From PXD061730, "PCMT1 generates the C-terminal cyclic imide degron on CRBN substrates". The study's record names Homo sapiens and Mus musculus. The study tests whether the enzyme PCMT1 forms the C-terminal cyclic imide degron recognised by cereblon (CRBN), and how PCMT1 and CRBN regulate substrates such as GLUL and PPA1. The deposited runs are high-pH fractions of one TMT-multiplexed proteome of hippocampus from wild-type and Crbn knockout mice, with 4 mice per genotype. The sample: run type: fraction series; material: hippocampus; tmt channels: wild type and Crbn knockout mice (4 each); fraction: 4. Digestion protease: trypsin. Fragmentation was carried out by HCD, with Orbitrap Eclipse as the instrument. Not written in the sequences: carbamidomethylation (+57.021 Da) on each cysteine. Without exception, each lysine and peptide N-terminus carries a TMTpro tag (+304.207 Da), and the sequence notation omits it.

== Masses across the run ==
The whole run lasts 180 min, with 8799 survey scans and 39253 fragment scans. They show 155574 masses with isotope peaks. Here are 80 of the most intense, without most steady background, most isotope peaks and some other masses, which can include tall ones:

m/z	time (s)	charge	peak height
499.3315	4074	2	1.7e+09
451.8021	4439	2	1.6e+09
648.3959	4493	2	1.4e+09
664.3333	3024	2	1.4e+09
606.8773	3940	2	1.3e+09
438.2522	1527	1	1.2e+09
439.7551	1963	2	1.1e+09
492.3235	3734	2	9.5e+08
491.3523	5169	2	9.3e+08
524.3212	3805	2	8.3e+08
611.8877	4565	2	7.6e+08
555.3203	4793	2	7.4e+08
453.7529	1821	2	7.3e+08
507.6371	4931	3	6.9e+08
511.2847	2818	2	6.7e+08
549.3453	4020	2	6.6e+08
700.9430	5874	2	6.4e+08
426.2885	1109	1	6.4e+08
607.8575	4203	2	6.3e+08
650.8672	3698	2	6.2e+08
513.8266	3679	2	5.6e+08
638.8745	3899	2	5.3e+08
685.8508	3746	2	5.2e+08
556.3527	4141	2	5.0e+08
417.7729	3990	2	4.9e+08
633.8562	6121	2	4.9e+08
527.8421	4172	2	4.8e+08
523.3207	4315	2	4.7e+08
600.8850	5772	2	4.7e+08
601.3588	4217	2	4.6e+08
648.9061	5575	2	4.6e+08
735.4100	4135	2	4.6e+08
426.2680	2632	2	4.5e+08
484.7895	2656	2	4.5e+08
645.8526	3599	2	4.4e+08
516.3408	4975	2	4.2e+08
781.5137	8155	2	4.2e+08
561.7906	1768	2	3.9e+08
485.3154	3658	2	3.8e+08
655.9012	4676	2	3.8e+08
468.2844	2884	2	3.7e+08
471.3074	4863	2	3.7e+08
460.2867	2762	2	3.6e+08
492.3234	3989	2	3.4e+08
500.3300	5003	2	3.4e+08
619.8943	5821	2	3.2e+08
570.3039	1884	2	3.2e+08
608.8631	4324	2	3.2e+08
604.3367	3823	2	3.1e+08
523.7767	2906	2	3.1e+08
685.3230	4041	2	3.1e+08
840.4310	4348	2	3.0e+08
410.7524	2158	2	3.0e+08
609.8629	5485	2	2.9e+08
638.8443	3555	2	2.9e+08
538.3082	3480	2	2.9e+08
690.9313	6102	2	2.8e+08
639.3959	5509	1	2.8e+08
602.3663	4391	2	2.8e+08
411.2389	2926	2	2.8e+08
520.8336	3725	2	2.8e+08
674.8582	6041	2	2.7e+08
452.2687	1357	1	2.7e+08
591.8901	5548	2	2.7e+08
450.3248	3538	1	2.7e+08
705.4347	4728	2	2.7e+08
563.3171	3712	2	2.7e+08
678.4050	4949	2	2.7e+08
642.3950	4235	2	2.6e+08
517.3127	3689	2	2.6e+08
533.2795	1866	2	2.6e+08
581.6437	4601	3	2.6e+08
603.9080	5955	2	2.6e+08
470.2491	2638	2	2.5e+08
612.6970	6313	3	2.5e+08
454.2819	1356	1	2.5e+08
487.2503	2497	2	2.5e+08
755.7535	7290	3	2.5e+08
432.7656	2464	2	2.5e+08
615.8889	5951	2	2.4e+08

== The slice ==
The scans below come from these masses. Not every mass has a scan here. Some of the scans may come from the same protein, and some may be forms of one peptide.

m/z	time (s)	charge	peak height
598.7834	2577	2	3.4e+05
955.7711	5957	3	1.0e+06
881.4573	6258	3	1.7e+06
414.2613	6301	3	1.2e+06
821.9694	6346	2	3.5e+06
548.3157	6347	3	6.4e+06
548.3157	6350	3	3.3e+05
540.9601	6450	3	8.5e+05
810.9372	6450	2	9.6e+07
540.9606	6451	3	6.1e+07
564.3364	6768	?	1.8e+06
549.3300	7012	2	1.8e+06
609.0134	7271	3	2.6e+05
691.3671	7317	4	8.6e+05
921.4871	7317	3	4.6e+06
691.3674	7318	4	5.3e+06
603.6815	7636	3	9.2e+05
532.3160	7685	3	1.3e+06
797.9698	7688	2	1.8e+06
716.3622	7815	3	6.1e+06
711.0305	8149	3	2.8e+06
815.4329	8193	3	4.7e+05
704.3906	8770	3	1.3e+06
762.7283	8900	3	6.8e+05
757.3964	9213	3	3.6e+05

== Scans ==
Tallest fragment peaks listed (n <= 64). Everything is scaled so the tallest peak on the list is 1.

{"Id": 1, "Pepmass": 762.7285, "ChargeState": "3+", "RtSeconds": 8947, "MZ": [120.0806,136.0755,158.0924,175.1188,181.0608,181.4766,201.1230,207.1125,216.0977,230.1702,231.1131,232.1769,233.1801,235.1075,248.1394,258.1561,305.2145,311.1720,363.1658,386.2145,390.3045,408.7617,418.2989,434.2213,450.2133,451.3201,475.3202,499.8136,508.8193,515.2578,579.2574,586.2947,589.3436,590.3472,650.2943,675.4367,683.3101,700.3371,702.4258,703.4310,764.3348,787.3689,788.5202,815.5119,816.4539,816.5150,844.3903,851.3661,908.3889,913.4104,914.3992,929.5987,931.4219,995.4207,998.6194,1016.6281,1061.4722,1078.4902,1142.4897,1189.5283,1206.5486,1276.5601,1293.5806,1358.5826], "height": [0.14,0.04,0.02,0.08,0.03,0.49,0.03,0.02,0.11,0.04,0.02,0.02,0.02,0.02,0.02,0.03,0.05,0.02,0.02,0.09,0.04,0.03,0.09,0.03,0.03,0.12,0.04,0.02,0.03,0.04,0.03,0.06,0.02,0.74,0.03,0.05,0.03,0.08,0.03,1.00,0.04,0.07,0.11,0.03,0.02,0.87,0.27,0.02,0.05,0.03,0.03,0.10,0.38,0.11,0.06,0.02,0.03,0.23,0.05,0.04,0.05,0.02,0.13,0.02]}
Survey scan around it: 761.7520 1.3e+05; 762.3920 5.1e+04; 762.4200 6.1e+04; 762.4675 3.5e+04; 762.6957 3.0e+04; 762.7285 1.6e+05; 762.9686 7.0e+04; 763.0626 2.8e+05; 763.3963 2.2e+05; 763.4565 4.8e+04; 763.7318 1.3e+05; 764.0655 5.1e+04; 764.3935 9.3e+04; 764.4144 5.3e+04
Sequence: LGDLLISQFSGSNAEQM[Oxidation]R (very high, 99%)
What each peak is: y1 (175.1188) | y3 (450.2133) | y4 (579.2574) | y5 (650.2943) | y6 (764.3348) | y7 (851.3661) | y8 (908.3889) | y9 (995.4207) | y10 (1142.4897) | b1 (418.2989) | b2 (475.3202) | b3 (590.3472) | b4 (703.4310) | b5 (816.5150) | b6 (929.5987) | b7 (1016.6281) | y1-NH3 (158.0924) | y2-CH4SO (258.1561) | y3-CH4SO (386.2145) | y4-CH4SO (515.2578) | y5-CH4SO (586.2947) | y6-CH4SO (700.3371) | y7-CH4SO (787.3689) | y8-CH4SO (844.3903) | y9-CH4SO (931.4219) | y10-CH4SO (1078.4902) | y11-CH4SO (1206.5486) | y12-CH4SO (1293.5806) | b7-H2O (998.6194) | a1 (390.3045) | a4 (675.4367) | a5 (788.5202) | int IS (201.1230) | int FS-CO (207.1125) | int SQ (216.0977) | int FS (235.1075) | int SQF (363.1658) | imm(F) (120.0806) | cleaved tag (305.2145)

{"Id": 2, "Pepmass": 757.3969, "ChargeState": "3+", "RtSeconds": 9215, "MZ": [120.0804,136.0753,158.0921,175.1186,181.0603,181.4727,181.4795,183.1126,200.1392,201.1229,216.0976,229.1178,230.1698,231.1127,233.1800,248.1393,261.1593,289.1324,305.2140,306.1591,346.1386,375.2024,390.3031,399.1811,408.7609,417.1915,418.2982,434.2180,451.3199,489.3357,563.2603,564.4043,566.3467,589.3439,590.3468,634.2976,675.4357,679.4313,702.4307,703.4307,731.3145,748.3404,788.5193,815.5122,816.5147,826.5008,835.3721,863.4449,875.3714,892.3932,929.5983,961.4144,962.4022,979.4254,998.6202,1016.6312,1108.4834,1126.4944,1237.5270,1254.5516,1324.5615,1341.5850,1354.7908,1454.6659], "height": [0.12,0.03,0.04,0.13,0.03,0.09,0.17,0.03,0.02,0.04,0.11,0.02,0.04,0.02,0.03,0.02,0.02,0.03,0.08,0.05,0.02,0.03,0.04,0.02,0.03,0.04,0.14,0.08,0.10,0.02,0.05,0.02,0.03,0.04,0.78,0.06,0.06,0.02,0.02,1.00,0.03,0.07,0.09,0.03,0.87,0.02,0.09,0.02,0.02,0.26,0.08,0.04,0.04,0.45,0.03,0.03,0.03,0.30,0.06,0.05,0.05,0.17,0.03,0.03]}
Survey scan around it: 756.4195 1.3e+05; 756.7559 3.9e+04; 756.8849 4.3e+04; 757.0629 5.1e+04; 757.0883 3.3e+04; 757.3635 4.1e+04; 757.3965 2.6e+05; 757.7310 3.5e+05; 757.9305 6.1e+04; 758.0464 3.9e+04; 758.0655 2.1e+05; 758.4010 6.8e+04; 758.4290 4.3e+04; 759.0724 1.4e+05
Against scan 1, the neutral mass is about 15.99 Da lighter. Recurring here: scan 1's b1, b3, b4, b5, b6, b7 and y1. Moved by the same mass: that scan's y3 to 434.2180, y4 to 563.2603, y5 to 634.2976, y6 to 748.3404, y7 to 835.3721.
Sequence: LGDLLISQFSGSNAEQMR (very high, 99%)
What each peak is: y1 (175.1186) | y2 (306.1591) | y3 (434.2180) | y4 (563.2603) | y5 (634.2976) | y6 (748.3404) | y7 (835.3721) | y8 (892.3932) | y9 (979.4254) | y10 (1126.4944) | y11 (1254.5516) | y12 (1341.5850) | y13 (1454.6659) | b1 (418.2982) | b3 (590.3468) | b4 (703.4307) | b5 (816.5147) | b6 (929.5983) | b7 (1016.6312) | y1-NH3 (158.0921) | y2-NH3 (289.1324) | y3-NH3 (417.1915) | y6-NH3 (731.3145) | y8-NH3 (875.3714) | y9-H2O (961.4144) | y9-NH3 (962.4022) | y10-H2O (1108.4834) | y11-NH3 (1237.5270) | y12-NH3 (1324.5615) | b7-H2O (998.6202) | a1 (390.3031) | a4 (675.4357) | a5 (788.5193) | int IS-H2O (183.1126) | int IS (201.1229) | int SQ (216.0976) | int DL (229.1178) | imm(F) (120.0804) | cleaved tag (305.2140)

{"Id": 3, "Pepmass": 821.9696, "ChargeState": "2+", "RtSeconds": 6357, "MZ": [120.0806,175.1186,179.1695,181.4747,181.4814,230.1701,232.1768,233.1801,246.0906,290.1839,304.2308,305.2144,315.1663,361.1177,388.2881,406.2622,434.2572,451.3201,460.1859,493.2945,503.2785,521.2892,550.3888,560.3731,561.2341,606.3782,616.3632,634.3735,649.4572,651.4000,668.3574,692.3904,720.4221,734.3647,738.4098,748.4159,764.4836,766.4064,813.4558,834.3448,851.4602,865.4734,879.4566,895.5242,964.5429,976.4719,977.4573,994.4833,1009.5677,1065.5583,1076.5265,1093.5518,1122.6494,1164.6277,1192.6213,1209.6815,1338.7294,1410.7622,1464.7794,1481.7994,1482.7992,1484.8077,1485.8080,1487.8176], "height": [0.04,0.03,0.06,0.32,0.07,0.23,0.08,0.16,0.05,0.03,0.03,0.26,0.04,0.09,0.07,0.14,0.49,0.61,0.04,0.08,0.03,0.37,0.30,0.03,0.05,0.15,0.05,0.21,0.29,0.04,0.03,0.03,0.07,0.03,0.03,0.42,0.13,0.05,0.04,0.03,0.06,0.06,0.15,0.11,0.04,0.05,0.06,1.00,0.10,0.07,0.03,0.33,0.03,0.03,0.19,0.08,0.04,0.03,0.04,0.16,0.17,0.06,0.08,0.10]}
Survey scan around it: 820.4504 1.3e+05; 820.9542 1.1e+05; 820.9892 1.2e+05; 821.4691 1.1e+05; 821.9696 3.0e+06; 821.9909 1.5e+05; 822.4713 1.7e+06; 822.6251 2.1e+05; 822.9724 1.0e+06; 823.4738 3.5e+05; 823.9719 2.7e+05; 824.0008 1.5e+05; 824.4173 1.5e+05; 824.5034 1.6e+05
Sequence: ESLNMDVVK (very high, 99%)
What each peak is: y1 (451.3201) | y2 (550.3888) | y3 (649.4572) | y4 (764.4836) | y5 (895.5242) | y6 (1009.5677) | y7 (1122.6494) | y8 (1209.6815) | b1 (434.2572) | b2 (521.2892) | b3 (634.3735) | b4 (748.4159) | b5 (879.4566) | b6 (994.4833) | b7 (1093.5518) | b8 (1192.6213) | b2-H2O (503.2785) | b3-H2O (616.3632) | b6-H2O (976.4719) | b6-NH3 (977.4573) | b7-NH3 (1076.5265) | a1 (406.2622) | a2 (493.2945) | a3 (606.3782) | a4 (720.4221) | a5 (851.4602) | a7 (1065.5583) | a8 (1164.6277) | precursor-NH3++ (813.4558) | int NM (246.0906) | int SLN (315.1663) | int NMD (361.1177) | int NMDV (460.1859) | cleaved tag (305.2144)

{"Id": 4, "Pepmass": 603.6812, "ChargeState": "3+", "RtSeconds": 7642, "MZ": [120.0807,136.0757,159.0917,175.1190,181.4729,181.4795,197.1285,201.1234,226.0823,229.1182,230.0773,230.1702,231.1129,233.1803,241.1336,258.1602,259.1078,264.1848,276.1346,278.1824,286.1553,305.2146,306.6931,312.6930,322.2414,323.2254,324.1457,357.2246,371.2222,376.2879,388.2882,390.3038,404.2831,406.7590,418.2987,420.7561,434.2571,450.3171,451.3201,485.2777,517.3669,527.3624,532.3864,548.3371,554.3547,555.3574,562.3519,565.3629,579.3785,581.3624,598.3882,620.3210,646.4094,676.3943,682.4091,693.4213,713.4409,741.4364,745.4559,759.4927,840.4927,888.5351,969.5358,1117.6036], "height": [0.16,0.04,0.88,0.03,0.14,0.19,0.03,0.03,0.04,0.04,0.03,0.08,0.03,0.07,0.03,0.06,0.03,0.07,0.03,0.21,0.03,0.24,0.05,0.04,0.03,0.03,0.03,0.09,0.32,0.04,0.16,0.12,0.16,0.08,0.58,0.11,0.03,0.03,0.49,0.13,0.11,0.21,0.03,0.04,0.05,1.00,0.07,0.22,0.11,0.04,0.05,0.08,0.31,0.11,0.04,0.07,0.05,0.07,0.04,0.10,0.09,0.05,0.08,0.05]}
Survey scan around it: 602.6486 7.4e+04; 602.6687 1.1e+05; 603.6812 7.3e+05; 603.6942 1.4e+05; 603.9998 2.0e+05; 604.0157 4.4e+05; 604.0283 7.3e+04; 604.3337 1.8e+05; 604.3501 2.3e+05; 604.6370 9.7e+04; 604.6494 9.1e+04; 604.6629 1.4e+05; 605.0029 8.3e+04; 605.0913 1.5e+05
Sequence: LHWVEFQNK (very high, 99%)
What each peak is: y1 (451.3201) | y2 (565.3629) | y3 (693.4213) | b1 (418.2987) | b2 (555.3574) | b2++ (278.1824) | b3 (741.4364) | b3++ (371.2222) | b4++ (420.7561) | b5++ (485.2777) | y2-NH3 (548.3371) | y3-NH3 (676.3943) | a1 (390.3038) | a2 (527.3624) | a3 (713.4409) | int VE-CO (201.1234) | int VE (229.1182) | int WV-CO (258.1602) | int FQ (276.1346) | int WV (286.1553) | int HW (324.1457) | imm(F) (120.0807) | imm(W) (159.0917) | cleaved tag (305.2146)

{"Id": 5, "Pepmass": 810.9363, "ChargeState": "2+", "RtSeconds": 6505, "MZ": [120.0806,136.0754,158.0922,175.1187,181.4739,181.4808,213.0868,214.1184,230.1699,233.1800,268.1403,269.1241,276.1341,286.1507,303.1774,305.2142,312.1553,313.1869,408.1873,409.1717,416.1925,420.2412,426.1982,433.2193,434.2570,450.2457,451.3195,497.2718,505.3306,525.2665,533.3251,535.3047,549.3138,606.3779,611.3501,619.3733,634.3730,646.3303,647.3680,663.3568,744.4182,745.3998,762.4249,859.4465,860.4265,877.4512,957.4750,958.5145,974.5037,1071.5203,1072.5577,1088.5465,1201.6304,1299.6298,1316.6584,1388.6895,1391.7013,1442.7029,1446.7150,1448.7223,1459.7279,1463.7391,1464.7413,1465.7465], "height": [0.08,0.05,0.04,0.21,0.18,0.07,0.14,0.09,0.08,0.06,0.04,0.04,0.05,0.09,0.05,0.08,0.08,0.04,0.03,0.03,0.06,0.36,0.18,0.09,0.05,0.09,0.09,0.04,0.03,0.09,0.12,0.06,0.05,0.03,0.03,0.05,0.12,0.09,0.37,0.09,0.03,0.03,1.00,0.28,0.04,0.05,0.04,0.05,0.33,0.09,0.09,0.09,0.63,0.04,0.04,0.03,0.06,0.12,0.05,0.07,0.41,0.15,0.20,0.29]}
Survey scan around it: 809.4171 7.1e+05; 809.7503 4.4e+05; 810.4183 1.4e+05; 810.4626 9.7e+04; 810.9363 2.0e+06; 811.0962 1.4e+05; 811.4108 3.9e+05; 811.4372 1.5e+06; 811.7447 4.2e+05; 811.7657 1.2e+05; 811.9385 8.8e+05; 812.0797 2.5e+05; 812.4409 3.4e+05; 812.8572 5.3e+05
Sequence: DLNPDVNVFQR (very high, 99%)
What each peak is: y1 (175.1187) | y2 (303.1774) | y3 (450.2457) | y4 (549.3138) | y5 (663.3568) | y6 (762.4249) | y7 (877.4512) | y8 (974.5037) | y9 (1088.5465) | y10 (1201.6304) | b1 (420.2412) | b2 (533.3251) | b3 (647.3680) | b4 (744.4182) | b5 (859.4465) | b6 (958.5145) | b7 (1072.5577) | y1-NH3 (158.0922) | y2-NH3 (286.1507) | y3-NH3 (433.2193) | y5-NH3 (646.3303) | y6-NH3 (745.3998) | y7-NH3 (860.4265) | y8-NH3 (957.4750) | y9-NH3 (1071.5203) | a2 (505.3306) | a3 (619.3733) | int PD (213.0868) | int VN (214.1184) | int FQ (276.1341) | int PDV (312.1553) | int VNV (313.1869) | int NPDV (426.1982) | int PDVNV (525.2665) | imm(F) (120.0806) | cleaved tag (305.2142)

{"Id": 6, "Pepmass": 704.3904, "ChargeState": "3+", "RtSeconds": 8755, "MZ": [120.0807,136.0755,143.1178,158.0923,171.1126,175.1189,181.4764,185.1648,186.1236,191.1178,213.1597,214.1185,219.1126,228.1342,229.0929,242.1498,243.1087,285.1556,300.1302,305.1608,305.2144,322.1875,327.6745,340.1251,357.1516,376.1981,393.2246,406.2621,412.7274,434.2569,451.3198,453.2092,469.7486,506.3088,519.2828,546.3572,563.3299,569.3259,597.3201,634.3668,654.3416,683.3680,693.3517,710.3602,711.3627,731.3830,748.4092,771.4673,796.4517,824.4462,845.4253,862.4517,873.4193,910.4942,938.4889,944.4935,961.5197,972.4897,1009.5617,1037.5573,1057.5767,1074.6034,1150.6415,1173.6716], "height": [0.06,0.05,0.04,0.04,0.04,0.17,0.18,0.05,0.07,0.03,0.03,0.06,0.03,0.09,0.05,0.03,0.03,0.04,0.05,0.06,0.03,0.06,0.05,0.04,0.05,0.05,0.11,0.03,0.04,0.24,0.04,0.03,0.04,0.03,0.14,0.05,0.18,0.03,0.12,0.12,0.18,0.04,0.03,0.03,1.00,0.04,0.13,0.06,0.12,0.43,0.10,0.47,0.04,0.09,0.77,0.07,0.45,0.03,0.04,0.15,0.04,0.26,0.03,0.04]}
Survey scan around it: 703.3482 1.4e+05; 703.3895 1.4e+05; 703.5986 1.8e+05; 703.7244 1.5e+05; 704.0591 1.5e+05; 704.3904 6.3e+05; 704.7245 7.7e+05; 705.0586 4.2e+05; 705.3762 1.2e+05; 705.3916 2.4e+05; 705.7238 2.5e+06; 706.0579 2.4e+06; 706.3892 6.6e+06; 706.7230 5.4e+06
Sequence: EYGGLNVLVNNAGIAFR (very high, 99%)
What each peak is: y1 (175.1189) | y2 (322.1875) | y3 (393.2246) | y4 (506.3088) | y5 (563.3299) | y6 (634.3668) | y7 (748.4092) | y8 (862.4517) | y9 (961.5197) | y10 (1074.6034) | y11 (1173.6716) | b1 (434.2569) | b2 (597.3201) | b3 (654.3416) | b4 (711.3627) | b5 (824.4462) | b6 (938.4889) | b7 (1037.5573) | b8 (1150.6415) | y1-NH3 (158.0923) | y2-NH3 (305.1608) | y3-NH3 (376.1981) | y7-NH3 (731.3830) | y8-NH3 (845.4253) | y9-NH3 (944.4935) | y10-NH3 (1057.5767) | b4-H2O (693.3517) | a1 (406.2621) | a2 (569.3259) | a4 (683.3680) | a5 (796.4517) | a6 (910.4942) | a7 (1009.5617) | int GL-CO (143.1178) | int GL (171.1126) | int VL-CO (185.1648) | int NV-CO (186.1236) | int AF-CO (191.1178) | int VL (213.1597) | int NV (214.1185) | int AF (219.1126) | int LN (228.1342) | int NN (229.0929) | int AGI (242.1498) | int NAG (243.1087) | int GLN (285.1556) | int NNA (300.1302) | int NNAG (357.1516) | imm(F) (120.0807) | imm(Y) (136.0755) | cleaved tag (305.2144)

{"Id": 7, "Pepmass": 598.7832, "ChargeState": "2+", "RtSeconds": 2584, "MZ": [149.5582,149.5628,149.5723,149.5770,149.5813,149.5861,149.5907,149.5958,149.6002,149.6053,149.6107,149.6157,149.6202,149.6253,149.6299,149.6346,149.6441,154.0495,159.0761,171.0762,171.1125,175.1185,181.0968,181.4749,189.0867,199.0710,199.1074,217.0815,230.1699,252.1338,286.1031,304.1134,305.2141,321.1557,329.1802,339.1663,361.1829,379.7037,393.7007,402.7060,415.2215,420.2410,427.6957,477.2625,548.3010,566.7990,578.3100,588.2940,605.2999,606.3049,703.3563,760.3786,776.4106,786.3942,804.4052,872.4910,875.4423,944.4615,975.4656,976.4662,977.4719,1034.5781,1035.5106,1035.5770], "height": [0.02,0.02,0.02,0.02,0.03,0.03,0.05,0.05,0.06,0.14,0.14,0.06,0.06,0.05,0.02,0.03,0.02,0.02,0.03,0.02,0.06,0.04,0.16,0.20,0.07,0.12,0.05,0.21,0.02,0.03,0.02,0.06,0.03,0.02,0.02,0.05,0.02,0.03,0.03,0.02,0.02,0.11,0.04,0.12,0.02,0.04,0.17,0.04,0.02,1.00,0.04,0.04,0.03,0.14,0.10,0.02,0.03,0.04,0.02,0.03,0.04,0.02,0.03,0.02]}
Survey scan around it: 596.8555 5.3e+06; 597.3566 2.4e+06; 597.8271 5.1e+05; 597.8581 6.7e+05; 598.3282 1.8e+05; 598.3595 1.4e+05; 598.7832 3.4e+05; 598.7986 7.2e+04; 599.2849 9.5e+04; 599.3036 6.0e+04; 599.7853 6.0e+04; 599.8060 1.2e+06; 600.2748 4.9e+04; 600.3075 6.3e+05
Sequence: DGEPTASES (very high, 98%)
What each peak is: b1 (420.2410) | b2 (477.2625) | b3 (606.3049) | b4 (703.3563) | b5 (804.4052) | b6 (875.4423) | y2-H2O (217.0815) | y3-H2O (304.1134) | b3-H2O (588.2940) | b5-H2O (786.3942) | b7-H2O (944.4615) | a3 (578.3100) | a5 (776.4106) | int AS (159.0761) | int PT-CO (171.1125) | int PT-H2O (181.0968) | int PT (199.1074) | cleaved tag (305.2141)

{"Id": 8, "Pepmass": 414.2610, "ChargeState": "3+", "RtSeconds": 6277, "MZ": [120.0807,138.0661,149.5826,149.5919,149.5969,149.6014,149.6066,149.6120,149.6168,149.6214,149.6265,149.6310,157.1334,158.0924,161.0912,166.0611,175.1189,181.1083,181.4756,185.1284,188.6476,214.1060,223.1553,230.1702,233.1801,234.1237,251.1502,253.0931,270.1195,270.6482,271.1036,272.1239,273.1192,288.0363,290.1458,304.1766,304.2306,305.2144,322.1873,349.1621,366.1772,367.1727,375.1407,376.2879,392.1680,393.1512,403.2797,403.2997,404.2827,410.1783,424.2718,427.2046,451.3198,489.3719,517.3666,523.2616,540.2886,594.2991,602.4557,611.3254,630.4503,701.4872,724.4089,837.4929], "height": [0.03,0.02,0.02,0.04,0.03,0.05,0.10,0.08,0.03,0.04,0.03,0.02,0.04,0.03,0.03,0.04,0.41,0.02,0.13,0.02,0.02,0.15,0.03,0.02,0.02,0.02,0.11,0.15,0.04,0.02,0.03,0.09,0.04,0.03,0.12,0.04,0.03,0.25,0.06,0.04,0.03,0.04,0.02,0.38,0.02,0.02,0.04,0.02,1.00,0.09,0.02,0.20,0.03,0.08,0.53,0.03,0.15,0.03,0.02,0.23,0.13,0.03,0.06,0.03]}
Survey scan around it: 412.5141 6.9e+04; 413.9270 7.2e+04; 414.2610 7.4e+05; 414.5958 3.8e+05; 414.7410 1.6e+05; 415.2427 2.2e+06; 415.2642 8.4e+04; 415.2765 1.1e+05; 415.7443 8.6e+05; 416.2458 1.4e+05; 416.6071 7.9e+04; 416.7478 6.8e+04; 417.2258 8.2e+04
Sequence: VLLALHDR (very high, 99%)
What each peak is: y1 (175.1189) | y2 (290.1458) | y3 (427.2046) | y3++ (214.1060) | y4 (540.2886) | y4++ (270.6482) | y5 (611.3254) | y6 (724.4089) | y7 (837.4929) | b1 (404.2827) | b2 (517.3666) | b3 (630.4503) | b4 (701.4872) | y1-NH3 (158.0924) | y2-NH3 (273.1192) | y3-NH3 (410.1783) | y4-NH3 (523.2616) | y5-NH3 (594.2991) | a1 (376.2879) | a2 (489.3719) | a3 (602.4557) | int LA-CO (157.1334) | int LA (185.1284) | int LH-CO (223.1553) | int LH (251.1502) | int HD (253.0931) | int ALH (322.1873) | int LHD (366.1772) | cleaved tag (305.2144)

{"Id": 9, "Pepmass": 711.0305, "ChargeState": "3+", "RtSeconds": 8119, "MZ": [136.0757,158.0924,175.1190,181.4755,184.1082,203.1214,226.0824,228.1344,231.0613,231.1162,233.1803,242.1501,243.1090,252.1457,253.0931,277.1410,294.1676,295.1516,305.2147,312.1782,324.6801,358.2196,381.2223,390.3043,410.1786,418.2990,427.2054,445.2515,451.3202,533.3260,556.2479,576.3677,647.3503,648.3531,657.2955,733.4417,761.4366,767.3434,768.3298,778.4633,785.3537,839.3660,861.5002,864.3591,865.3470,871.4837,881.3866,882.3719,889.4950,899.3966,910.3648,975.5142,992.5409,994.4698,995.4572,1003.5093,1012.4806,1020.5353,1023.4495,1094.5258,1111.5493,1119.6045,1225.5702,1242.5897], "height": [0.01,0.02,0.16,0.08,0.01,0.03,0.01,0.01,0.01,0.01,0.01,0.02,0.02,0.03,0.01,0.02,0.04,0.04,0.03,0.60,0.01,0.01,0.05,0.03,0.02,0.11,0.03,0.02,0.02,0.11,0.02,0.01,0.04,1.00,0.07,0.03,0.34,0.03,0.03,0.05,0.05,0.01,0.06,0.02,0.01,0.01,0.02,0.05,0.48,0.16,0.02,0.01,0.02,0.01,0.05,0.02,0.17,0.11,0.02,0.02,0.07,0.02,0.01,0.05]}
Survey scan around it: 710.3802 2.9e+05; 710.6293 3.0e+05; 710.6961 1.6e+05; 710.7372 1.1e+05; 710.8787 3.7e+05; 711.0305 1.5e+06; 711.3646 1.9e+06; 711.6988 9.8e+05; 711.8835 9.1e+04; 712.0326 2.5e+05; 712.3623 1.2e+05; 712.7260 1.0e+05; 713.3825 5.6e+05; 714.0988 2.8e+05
Sequence: IDDLQMVLNQTEDHR (very high, 99%)
What each peak is: y1 (175.1190) | y2 (312.1782) | y3 (427.2054) | y4 (556.2479) | y5 (657.2955) | y6 (785.3537) | y7 (899.3966) | y8 (1012.4806) | y9 (1111.5493) | y10 (1242.5897) | b1 (418.2990) | b2 (533.3260) | b3 (648.3531) | b4 (761.4366) | b5 (889.4950) | b6 (1020.5353) | b7 (1119.6045) | y1-NH3 (158.0924) | y2-H2O (294.1676) | y2-NH3 (295.1516) | y3-NH3 (410.1786) | y6-H2O (767.3434) | y6-NH3 (768.3298) | y7-H2O (881.3866) | y7-NH3 (882.3719) | y8-H2O (994.4698) | y8-NH3 (995.4572) | y9-NH3 (1094.5258) | y10-NH3 (1225.5702) | b5-H2O (871.4837) | b6-NH3 (1003.5093) | a1 (390.3043) | a4 (733.4417) | a5 (861.5002) | a6 (992.5409) | int MV-CO (203.1214) | int LN (228.1344) | int DD (231.0613) | int MV (231.1162) | int LQ (242.1501) | int NQ (243.1090) | int DH (253.0931) | cleaved tag (305.2147)

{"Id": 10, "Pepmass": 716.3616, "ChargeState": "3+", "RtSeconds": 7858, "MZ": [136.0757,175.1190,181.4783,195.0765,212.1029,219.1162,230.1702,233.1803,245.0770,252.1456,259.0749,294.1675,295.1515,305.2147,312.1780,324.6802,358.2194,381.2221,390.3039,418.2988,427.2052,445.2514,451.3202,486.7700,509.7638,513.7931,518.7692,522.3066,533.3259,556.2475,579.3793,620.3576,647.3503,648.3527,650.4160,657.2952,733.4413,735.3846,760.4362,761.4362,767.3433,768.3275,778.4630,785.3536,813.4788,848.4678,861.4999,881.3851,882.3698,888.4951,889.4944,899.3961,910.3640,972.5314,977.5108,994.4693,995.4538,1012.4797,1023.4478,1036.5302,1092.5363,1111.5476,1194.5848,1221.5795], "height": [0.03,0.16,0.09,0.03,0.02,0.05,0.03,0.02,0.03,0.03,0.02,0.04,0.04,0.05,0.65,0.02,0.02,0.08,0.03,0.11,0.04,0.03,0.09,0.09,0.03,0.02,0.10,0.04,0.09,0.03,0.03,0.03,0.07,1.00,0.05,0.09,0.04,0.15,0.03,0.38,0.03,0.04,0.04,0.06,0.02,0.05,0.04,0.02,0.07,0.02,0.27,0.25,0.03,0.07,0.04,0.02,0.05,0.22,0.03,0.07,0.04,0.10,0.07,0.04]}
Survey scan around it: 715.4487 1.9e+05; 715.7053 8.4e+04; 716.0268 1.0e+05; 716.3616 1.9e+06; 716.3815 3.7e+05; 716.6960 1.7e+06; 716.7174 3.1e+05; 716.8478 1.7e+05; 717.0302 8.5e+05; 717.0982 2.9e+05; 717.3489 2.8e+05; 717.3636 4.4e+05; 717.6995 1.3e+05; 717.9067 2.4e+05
Against scan 9, the neutral mass is about 15.99 Da heavier. Recurring here: scan 9's y2, y3, y4, y5, y6, y7, y8 and y9. Shifted by that mass: that scan's b6 to 1036.5302.
Sequence: IDDLQM[Oxidation]VLNQTEDHR (very high, 99%)
What each peak is: y1 (175.1190) | y2 (312.1780) | y3 (427.2052) | y4 (556.2475) | y5 (657.2952) | y6 (785.3536) | y7 (899.3961) | y8 (1012.4797) | y9 (1111.5476) | b1 (418.2988) | b2 (533.3259) | b3 (648.3527) | b4 (761.4362) | b5 (889.4944) | b6 (1036.5302) | y2-H2O (294.1675) | y2-NH3 (295.1515) | y6-H2O (767.3433) | y6-NH3 (768.3275) | y7-H2O (881.3851) | y7-NH3 (882.3698) | y8-H2O (994.4693) | y8-NH3 (995.4538) | y10-CH4SO (1194.5848) | b6-CH4SO (972.5314) | a1 (390.3039) | a3 (620.3576) | a4 (733.4413) | a5 (861.4999) | int ED (245.0770) | cleaved tag (305.2147)

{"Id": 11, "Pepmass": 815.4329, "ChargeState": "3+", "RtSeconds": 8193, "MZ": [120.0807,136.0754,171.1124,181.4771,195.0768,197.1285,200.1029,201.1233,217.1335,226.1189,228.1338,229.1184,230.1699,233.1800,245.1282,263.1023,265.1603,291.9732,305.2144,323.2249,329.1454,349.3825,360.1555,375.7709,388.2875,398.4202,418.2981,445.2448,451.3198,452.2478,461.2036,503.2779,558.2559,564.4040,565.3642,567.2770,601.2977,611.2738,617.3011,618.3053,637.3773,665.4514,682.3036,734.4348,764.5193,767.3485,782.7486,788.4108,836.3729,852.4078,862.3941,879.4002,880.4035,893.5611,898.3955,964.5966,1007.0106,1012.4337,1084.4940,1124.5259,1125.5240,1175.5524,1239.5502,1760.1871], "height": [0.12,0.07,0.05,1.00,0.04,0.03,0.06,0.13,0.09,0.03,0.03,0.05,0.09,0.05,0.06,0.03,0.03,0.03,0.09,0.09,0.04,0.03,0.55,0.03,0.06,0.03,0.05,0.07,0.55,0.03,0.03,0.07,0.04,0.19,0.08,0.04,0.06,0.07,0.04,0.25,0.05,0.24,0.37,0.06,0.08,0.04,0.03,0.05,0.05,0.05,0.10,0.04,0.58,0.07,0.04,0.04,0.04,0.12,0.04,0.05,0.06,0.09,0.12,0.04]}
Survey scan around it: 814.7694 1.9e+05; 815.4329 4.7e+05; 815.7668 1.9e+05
Sequence: M[Oxidation]DDPTPFDIQAEVTLK (very high, 99%)
What each peak is: y1 (451.3198) | y2 (564.4040) | y3 (665.4514) | y4 (764.5193) | y5 (893.5611) | y6 (964.5966) | b1 (452.2478) | b2 (567.2770) | b3 (682.3036) | b5 (880.4035) | b7 (1124.5259) | b8 (1239.5502) | b2-CH4SO (503.2779) | b3-CH4SO (618.3053) | b5-H2O (862.3941) | b8-CH4SO (1175.5524) | a5 (852.4078) | int QAE (329.1454) | int PFD (360.1555) | int TPFD (461.2036) | int PTPFD (558.2559) | int PFDIQ (601.2977) | imm(F) (120.0807) | cleaved tag (305.2144) | b7 isotope (1125.5240)

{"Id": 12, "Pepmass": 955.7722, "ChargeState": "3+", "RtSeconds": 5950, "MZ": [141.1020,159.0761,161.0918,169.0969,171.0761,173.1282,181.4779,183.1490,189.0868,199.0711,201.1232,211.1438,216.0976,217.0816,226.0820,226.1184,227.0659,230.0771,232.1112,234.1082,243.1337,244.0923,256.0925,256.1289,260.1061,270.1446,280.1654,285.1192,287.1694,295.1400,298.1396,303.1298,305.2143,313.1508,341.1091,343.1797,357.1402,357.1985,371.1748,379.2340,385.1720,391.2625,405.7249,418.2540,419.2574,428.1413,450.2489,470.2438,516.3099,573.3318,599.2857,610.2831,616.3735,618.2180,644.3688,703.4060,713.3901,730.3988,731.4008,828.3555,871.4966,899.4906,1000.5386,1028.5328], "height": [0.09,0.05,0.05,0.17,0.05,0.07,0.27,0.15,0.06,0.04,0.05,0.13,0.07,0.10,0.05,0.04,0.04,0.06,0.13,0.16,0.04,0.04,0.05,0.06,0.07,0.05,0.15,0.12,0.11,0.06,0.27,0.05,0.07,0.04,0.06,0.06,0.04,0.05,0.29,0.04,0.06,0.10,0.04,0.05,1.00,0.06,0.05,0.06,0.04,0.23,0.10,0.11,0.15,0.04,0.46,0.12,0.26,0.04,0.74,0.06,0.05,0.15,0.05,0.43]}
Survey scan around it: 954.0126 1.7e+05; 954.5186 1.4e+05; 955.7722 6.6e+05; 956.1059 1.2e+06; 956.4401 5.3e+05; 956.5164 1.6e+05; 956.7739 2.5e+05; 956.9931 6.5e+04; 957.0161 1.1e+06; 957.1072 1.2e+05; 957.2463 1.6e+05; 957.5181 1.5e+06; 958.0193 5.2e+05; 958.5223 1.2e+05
Sequence: NPGASPAEPLCVENDSSSLEDASTN (high, 90%)
What each peak is: y2 (234.1082) | b1 (419.2574) | b2 (516.3099) | b3 (573.3318) | b4 (644.3688) | b5 (731.4008) | b7 (899.4906) | b8 (1028.5328) | y2-H2O (216.0976) | y2-NH3 (217.0816) | y3-H2O (303.1298) | b5-H2O (713.3901) | a1 (391.2625) | a4 (616.3735) | a5 (703.4060) | a7 (871.4966) | a8 (1000.5386) | int PA-CO (141.1020) | int AS (159.0761) | int ST-CO (161.0918) | int PA (169.0969) | int ST-H2O (171.0761) | int SL-CO (173.1282) | int PL-CO (183.1490) | int ST (189.0868) | int SL (201.1232) | int PL (211.1438) | int EN-H2O (226.0820) | int PGA (226.1184) | int ND (230.0771) | int CV-CO (232.1112) | int LE (243.1337) | int EN (244.0923) | int ASP (256.1289) | int CV (260.1061) | int PAE (298.1396) | int PGAS (313.1508) | int PLC (371.1748) | int SPAE (385.1720) | int PLCV (470.2438) | int PLCVE (599.2857) | cleaved tag (305.2143)

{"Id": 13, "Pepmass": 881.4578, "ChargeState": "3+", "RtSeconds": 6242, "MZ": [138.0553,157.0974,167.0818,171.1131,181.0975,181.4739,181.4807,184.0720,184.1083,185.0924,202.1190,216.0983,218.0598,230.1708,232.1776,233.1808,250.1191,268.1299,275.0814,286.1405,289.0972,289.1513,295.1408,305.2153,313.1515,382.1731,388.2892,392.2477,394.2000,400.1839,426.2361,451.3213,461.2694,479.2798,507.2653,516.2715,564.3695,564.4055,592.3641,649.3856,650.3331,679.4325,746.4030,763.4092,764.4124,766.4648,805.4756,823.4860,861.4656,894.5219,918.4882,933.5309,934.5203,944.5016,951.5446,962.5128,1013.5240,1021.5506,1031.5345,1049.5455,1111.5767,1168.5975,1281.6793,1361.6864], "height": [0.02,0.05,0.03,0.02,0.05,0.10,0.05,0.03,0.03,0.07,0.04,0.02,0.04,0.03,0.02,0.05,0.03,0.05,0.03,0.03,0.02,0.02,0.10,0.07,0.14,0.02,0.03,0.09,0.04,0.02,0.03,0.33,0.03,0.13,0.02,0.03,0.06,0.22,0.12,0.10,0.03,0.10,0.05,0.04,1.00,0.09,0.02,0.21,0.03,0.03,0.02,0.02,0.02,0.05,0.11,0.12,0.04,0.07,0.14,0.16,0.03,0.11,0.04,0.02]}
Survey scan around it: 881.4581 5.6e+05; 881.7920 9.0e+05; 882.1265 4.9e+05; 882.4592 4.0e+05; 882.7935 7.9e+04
Sequence: SSLGDPTSPSQLGCGAGSDLK (very high, 99%)
What each peak is: y1 (451.3213) | y2 (564.4055) | y3 (679.4325) | y4 (766.4648) | y5 (823.4860) | y6 (894.5219) | y7 (951.5446) | y8 (1111.5767) | y9 (1168.5975) | y10 (1281.6793) | b1 (392.2477) | b2 (479.2798) | b3 (592.3641) | b4 (649.3856) | b5 (764.4124) | b6 (861.4656) | b7 (962.5128) | b8 (1049.5455) | b11 (1361.6864) | y5-H2O (805.4756) | y7-H2O (933.5309) | y7-NH3 (934.5203) | b2-H2O (461.2694) | b5-H2O (746.4030) | b7-H2O (944.5016) | b8-H2O (1031.5345) | a3 (564.3695) | a8 (1021.5506) | int SP-CO (157.0974) | int SP-H2O (167.0818) | int LG (171.1131) | int SP (185.0924) | int SQ (216.0983) | int GC (218.0598) | int GCG (275.0814) | int LGD (286.1405) | int CGA (289.0972) | int PSQ-H2O (295.1408) | int PSQ (313.1515) | int SPSQ (400.1839) | int PSQL (426.2361) | cleaved tag (305.2153)

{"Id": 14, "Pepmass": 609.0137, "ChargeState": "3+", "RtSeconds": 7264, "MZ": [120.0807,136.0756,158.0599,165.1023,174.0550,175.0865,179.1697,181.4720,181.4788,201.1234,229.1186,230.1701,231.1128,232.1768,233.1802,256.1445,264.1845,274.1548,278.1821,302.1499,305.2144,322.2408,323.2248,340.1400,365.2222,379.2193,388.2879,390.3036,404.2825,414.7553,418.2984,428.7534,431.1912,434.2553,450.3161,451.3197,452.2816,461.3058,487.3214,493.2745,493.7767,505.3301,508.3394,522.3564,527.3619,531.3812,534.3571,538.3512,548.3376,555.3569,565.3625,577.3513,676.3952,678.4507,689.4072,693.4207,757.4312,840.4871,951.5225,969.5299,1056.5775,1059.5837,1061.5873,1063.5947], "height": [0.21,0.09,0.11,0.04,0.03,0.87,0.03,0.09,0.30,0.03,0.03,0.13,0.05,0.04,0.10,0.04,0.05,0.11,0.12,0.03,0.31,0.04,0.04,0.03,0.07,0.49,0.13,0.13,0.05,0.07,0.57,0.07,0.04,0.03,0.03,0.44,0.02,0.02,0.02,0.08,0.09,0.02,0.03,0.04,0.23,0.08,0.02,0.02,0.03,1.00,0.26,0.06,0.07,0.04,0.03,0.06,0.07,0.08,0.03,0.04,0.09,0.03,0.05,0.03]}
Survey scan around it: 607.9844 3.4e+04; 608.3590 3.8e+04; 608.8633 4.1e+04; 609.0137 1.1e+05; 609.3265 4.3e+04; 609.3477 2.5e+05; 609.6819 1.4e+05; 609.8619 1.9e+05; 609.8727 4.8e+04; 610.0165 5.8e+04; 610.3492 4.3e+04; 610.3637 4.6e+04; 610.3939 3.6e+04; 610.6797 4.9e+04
Relative to scan 4, this peptide measures about 16.00 Da heavier. The peaks in common include scan 4's b1, b2, b2++, y1, y2 and y3. Moved by the same mass, divided by the ion's charge: that scan's b3 to 757.4312, b3++ to 379.2193, b4++ to 428.7534, b5++ to 493.2745.
Sequence: LHW[Oxidation]VEFQNK (high, 90%)
What each peak is: y1 (451.3197) | y2 (565.3625) | y3 (693.4207) | y4 (840.4871) | y5 (969.5299) | b1 (418.2984) | b2 (555.3569) | b2++ (278.1821) | b3 (757.4312) | b3++ (379.2193) | b4++ (428.7534) | b5++ (493.2745) | y2-NH3 (548.3376) | y3-NH3 (676.3952) | y5-H2O (951.5225) | a1 (390.3036) | a2 (527.3619) | int VE-CO (201.1234) | int VE (229.1186) | int W[Oxidation]V-CO (274.1548) | int W[Oxidation]V (302.1499) | int HW[Oxidation] (340.1400) | int W[Oxidation]VE (431.1912) | imm(F) (120.0807) | cleaved tag (305.2144) | b5++ isotope (493.7767)

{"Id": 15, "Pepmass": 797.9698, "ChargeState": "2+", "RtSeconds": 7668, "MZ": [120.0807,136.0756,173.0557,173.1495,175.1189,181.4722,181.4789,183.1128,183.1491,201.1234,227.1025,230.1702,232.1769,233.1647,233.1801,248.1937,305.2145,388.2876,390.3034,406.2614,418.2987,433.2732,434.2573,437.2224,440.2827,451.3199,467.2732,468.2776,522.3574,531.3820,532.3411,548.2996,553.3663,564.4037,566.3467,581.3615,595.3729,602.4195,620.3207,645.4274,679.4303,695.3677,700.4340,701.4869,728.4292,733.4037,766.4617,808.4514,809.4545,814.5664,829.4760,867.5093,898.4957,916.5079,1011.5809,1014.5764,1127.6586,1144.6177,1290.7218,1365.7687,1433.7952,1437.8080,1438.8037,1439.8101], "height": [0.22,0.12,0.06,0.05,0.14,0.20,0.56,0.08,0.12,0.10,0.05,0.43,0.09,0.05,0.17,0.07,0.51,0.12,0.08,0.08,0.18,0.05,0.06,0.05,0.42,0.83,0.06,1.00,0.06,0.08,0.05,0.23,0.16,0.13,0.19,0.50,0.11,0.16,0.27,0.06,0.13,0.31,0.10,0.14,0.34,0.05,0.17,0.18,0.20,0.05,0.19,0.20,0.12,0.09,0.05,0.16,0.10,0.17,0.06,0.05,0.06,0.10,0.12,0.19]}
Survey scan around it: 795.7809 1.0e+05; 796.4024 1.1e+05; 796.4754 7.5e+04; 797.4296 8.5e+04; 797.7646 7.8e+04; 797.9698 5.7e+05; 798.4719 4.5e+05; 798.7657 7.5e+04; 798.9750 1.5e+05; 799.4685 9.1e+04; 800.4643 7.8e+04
Sequence: YIFTSLDK (very high, 99%)
What each peak is: y1 (451.3199) | y2 (566.3467) | y3 (679.4303) | y4 (766.4617) | y5 (867.5093) | y5++ (434.2573) | y6 (1014.5764) | y7 (1127.6586) | b1 (468.2776) | b2 (581.3615) | b3 (728.4292) | b4 (829.4760) | b5 (916.5079) | b7 (1144.6177) | b5-H2O (898.4957) | b6-H2O (1011.5809) | a1 (440.2827) | a2 (553.3663) | a3 (700.4340) | int SL-H2O (183.1128) | int SL (201.1234) | imm(F) (120.0807) | imm(Y) (136.0756) | cleaved tag (305.2145)

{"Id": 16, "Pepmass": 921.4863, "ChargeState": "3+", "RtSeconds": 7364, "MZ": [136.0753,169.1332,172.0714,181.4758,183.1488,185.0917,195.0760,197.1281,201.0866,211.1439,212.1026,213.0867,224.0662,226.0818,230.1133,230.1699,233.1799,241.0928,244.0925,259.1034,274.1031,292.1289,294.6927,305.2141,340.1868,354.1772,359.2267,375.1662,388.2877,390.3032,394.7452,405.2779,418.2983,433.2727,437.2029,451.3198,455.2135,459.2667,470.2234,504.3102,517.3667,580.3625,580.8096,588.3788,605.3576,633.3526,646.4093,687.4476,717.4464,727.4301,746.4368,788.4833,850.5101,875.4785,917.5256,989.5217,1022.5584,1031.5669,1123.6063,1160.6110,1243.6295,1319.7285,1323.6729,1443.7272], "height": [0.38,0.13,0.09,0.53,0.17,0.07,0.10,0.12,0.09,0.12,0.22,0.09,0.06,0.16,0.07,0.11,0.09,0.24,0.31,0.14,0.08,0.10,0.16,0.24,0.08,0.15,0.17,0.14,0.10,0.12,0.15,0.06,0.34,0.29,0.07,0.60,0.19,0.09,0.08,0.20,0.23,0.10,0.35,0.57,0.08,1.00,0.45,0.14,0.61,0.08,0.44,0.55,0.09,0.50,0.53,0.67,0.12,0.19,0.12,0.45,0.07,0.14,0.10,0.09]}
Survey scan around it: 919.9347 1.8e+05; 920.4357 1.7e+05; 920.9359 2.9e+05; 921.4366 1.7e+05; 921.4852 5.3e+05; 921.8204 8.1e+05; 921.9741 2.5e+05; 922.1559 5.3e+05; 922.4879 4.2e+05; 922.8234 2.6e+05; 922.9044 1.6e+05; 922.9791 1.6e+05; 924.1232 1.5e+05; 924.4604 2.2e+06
Sequence: QAEIENPLEDPVTGDYVHK (very high, 99%)
What each peak is: y1 (451.3198) | y2 (588.3788) | y2++ (294.6927) | y3 (687.4476) | y4 (850.5101) | y6 (1022.5584) | y7 (1123.6063) | y9 (1319.7285) | b1 (433.2727) | b2 (504.3102) | b3 (633.3526) | b4 (746.4368) | b5 (875.4785) | b6 (989.5217) | b10 (1443.7272) | a1 (405.2779) | a3 (605.3576) | int TGD (274.1031) | int PLE (340.1868) | int PLED (455.2135) | int PVTGD (470.2234) | imm(Y) (136.0753) | cleaved tag (305.2141)

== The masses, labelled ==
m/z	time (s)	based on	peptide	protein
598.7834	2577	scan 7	DGEPTASES	Arhgef2
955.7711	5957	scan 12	NPGASPAEPLCVENDSSSLEDASTN	Klc1
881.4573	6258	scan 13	SSLGDPTSPSQLGCGAGSDLK	Mindy2
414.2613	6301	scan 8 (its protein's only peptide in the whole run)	VLLALHDR	Ash2l (rests on one peptide)
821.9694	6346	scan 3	ESLNMDVVK	Klc1
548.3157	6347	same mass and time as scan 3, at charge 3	ESLNMDVVK	Klc1
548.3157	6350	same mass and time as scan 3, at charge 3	ESLNMDVVK	Klc1
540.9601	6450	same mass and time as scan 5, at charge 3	DLNPDVNVFQR	Atp6v0a1
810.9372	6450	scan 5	DLNPDVNVFQR	Atp6v0a1
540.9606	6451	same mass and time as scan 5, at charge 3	DLNPDVNVFQR	Atp6v0a1
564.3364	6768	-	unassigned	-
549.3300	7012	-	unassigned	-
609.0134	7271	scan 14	LHW[Oxidation]VEFQNK	Atp6v0a1 (or a close relative)
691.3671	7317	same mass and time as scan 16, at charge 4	QAEIENPLEDPVTGDYVHK	Atp6v0a1
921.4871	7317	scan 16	QAEIENPLEDPVTGDYVHK	Atp6v0a1
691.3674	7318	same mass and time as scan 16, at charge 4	QAEIENPLEDPVTGDYVHK	Atp6v0a1
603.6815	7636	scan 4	LHWVEFQNK	Atp6v0a1 (or a close relative)
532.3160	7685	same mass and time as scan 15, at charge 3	YIFTSLDK	Arhgef2
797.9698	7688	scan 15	YIFTSLDK	Arhgef2
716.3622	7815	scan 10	IDDLQM[Oxidation]VLNQTEDHR	Atp6v0a1
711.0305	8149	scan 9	IDDLQMVLNQTEDHR	Atp6v0a1
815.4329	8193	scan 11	M[Oxidation]DDPTPFDIQAEVTLK	Cbr3
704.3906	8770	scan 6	EYGGLNVLVNNAGIAFR	Cbr3
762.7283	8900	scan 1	LGDLLISQFSGSNAEQM[Oxidation]R	Arhgef2
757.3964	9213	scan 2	LGDLLISQFSGSNAEQMR	Arhgef2

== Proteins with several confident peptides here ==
- Scans 1, 2, 7 and 15: 3 peptides of Rho guanine nucleotide exchange factor 2 (Arhgef2, Q60875). These scans cover residues 319-336, 511-518 and 977-985 of its 985 residues.
- Scans 3 and 12: 2 peptides of Kinesin light chain (Klc1, Q8CD76). These scans cover residues 523-531 and 592-616 of its 616 residues.
- Scans 4, 5, 9, 10, 14 and 16: 4 peptides of V-type proton ATPase 116 kDa subunit a 1 (Atp6v0a1, Q9Z1G4). These scans cover residues 39-49, 206-224, 272-286 and 807-815 of its 839 residues. 1 of the peptides could also come from a close relative.
- Scans 6 and 11: 2 peptides of Carbonyl reductase [NADPH] 3 (Cbr3, Q8K354). These scans cover residues 80-112 of its 277 residues.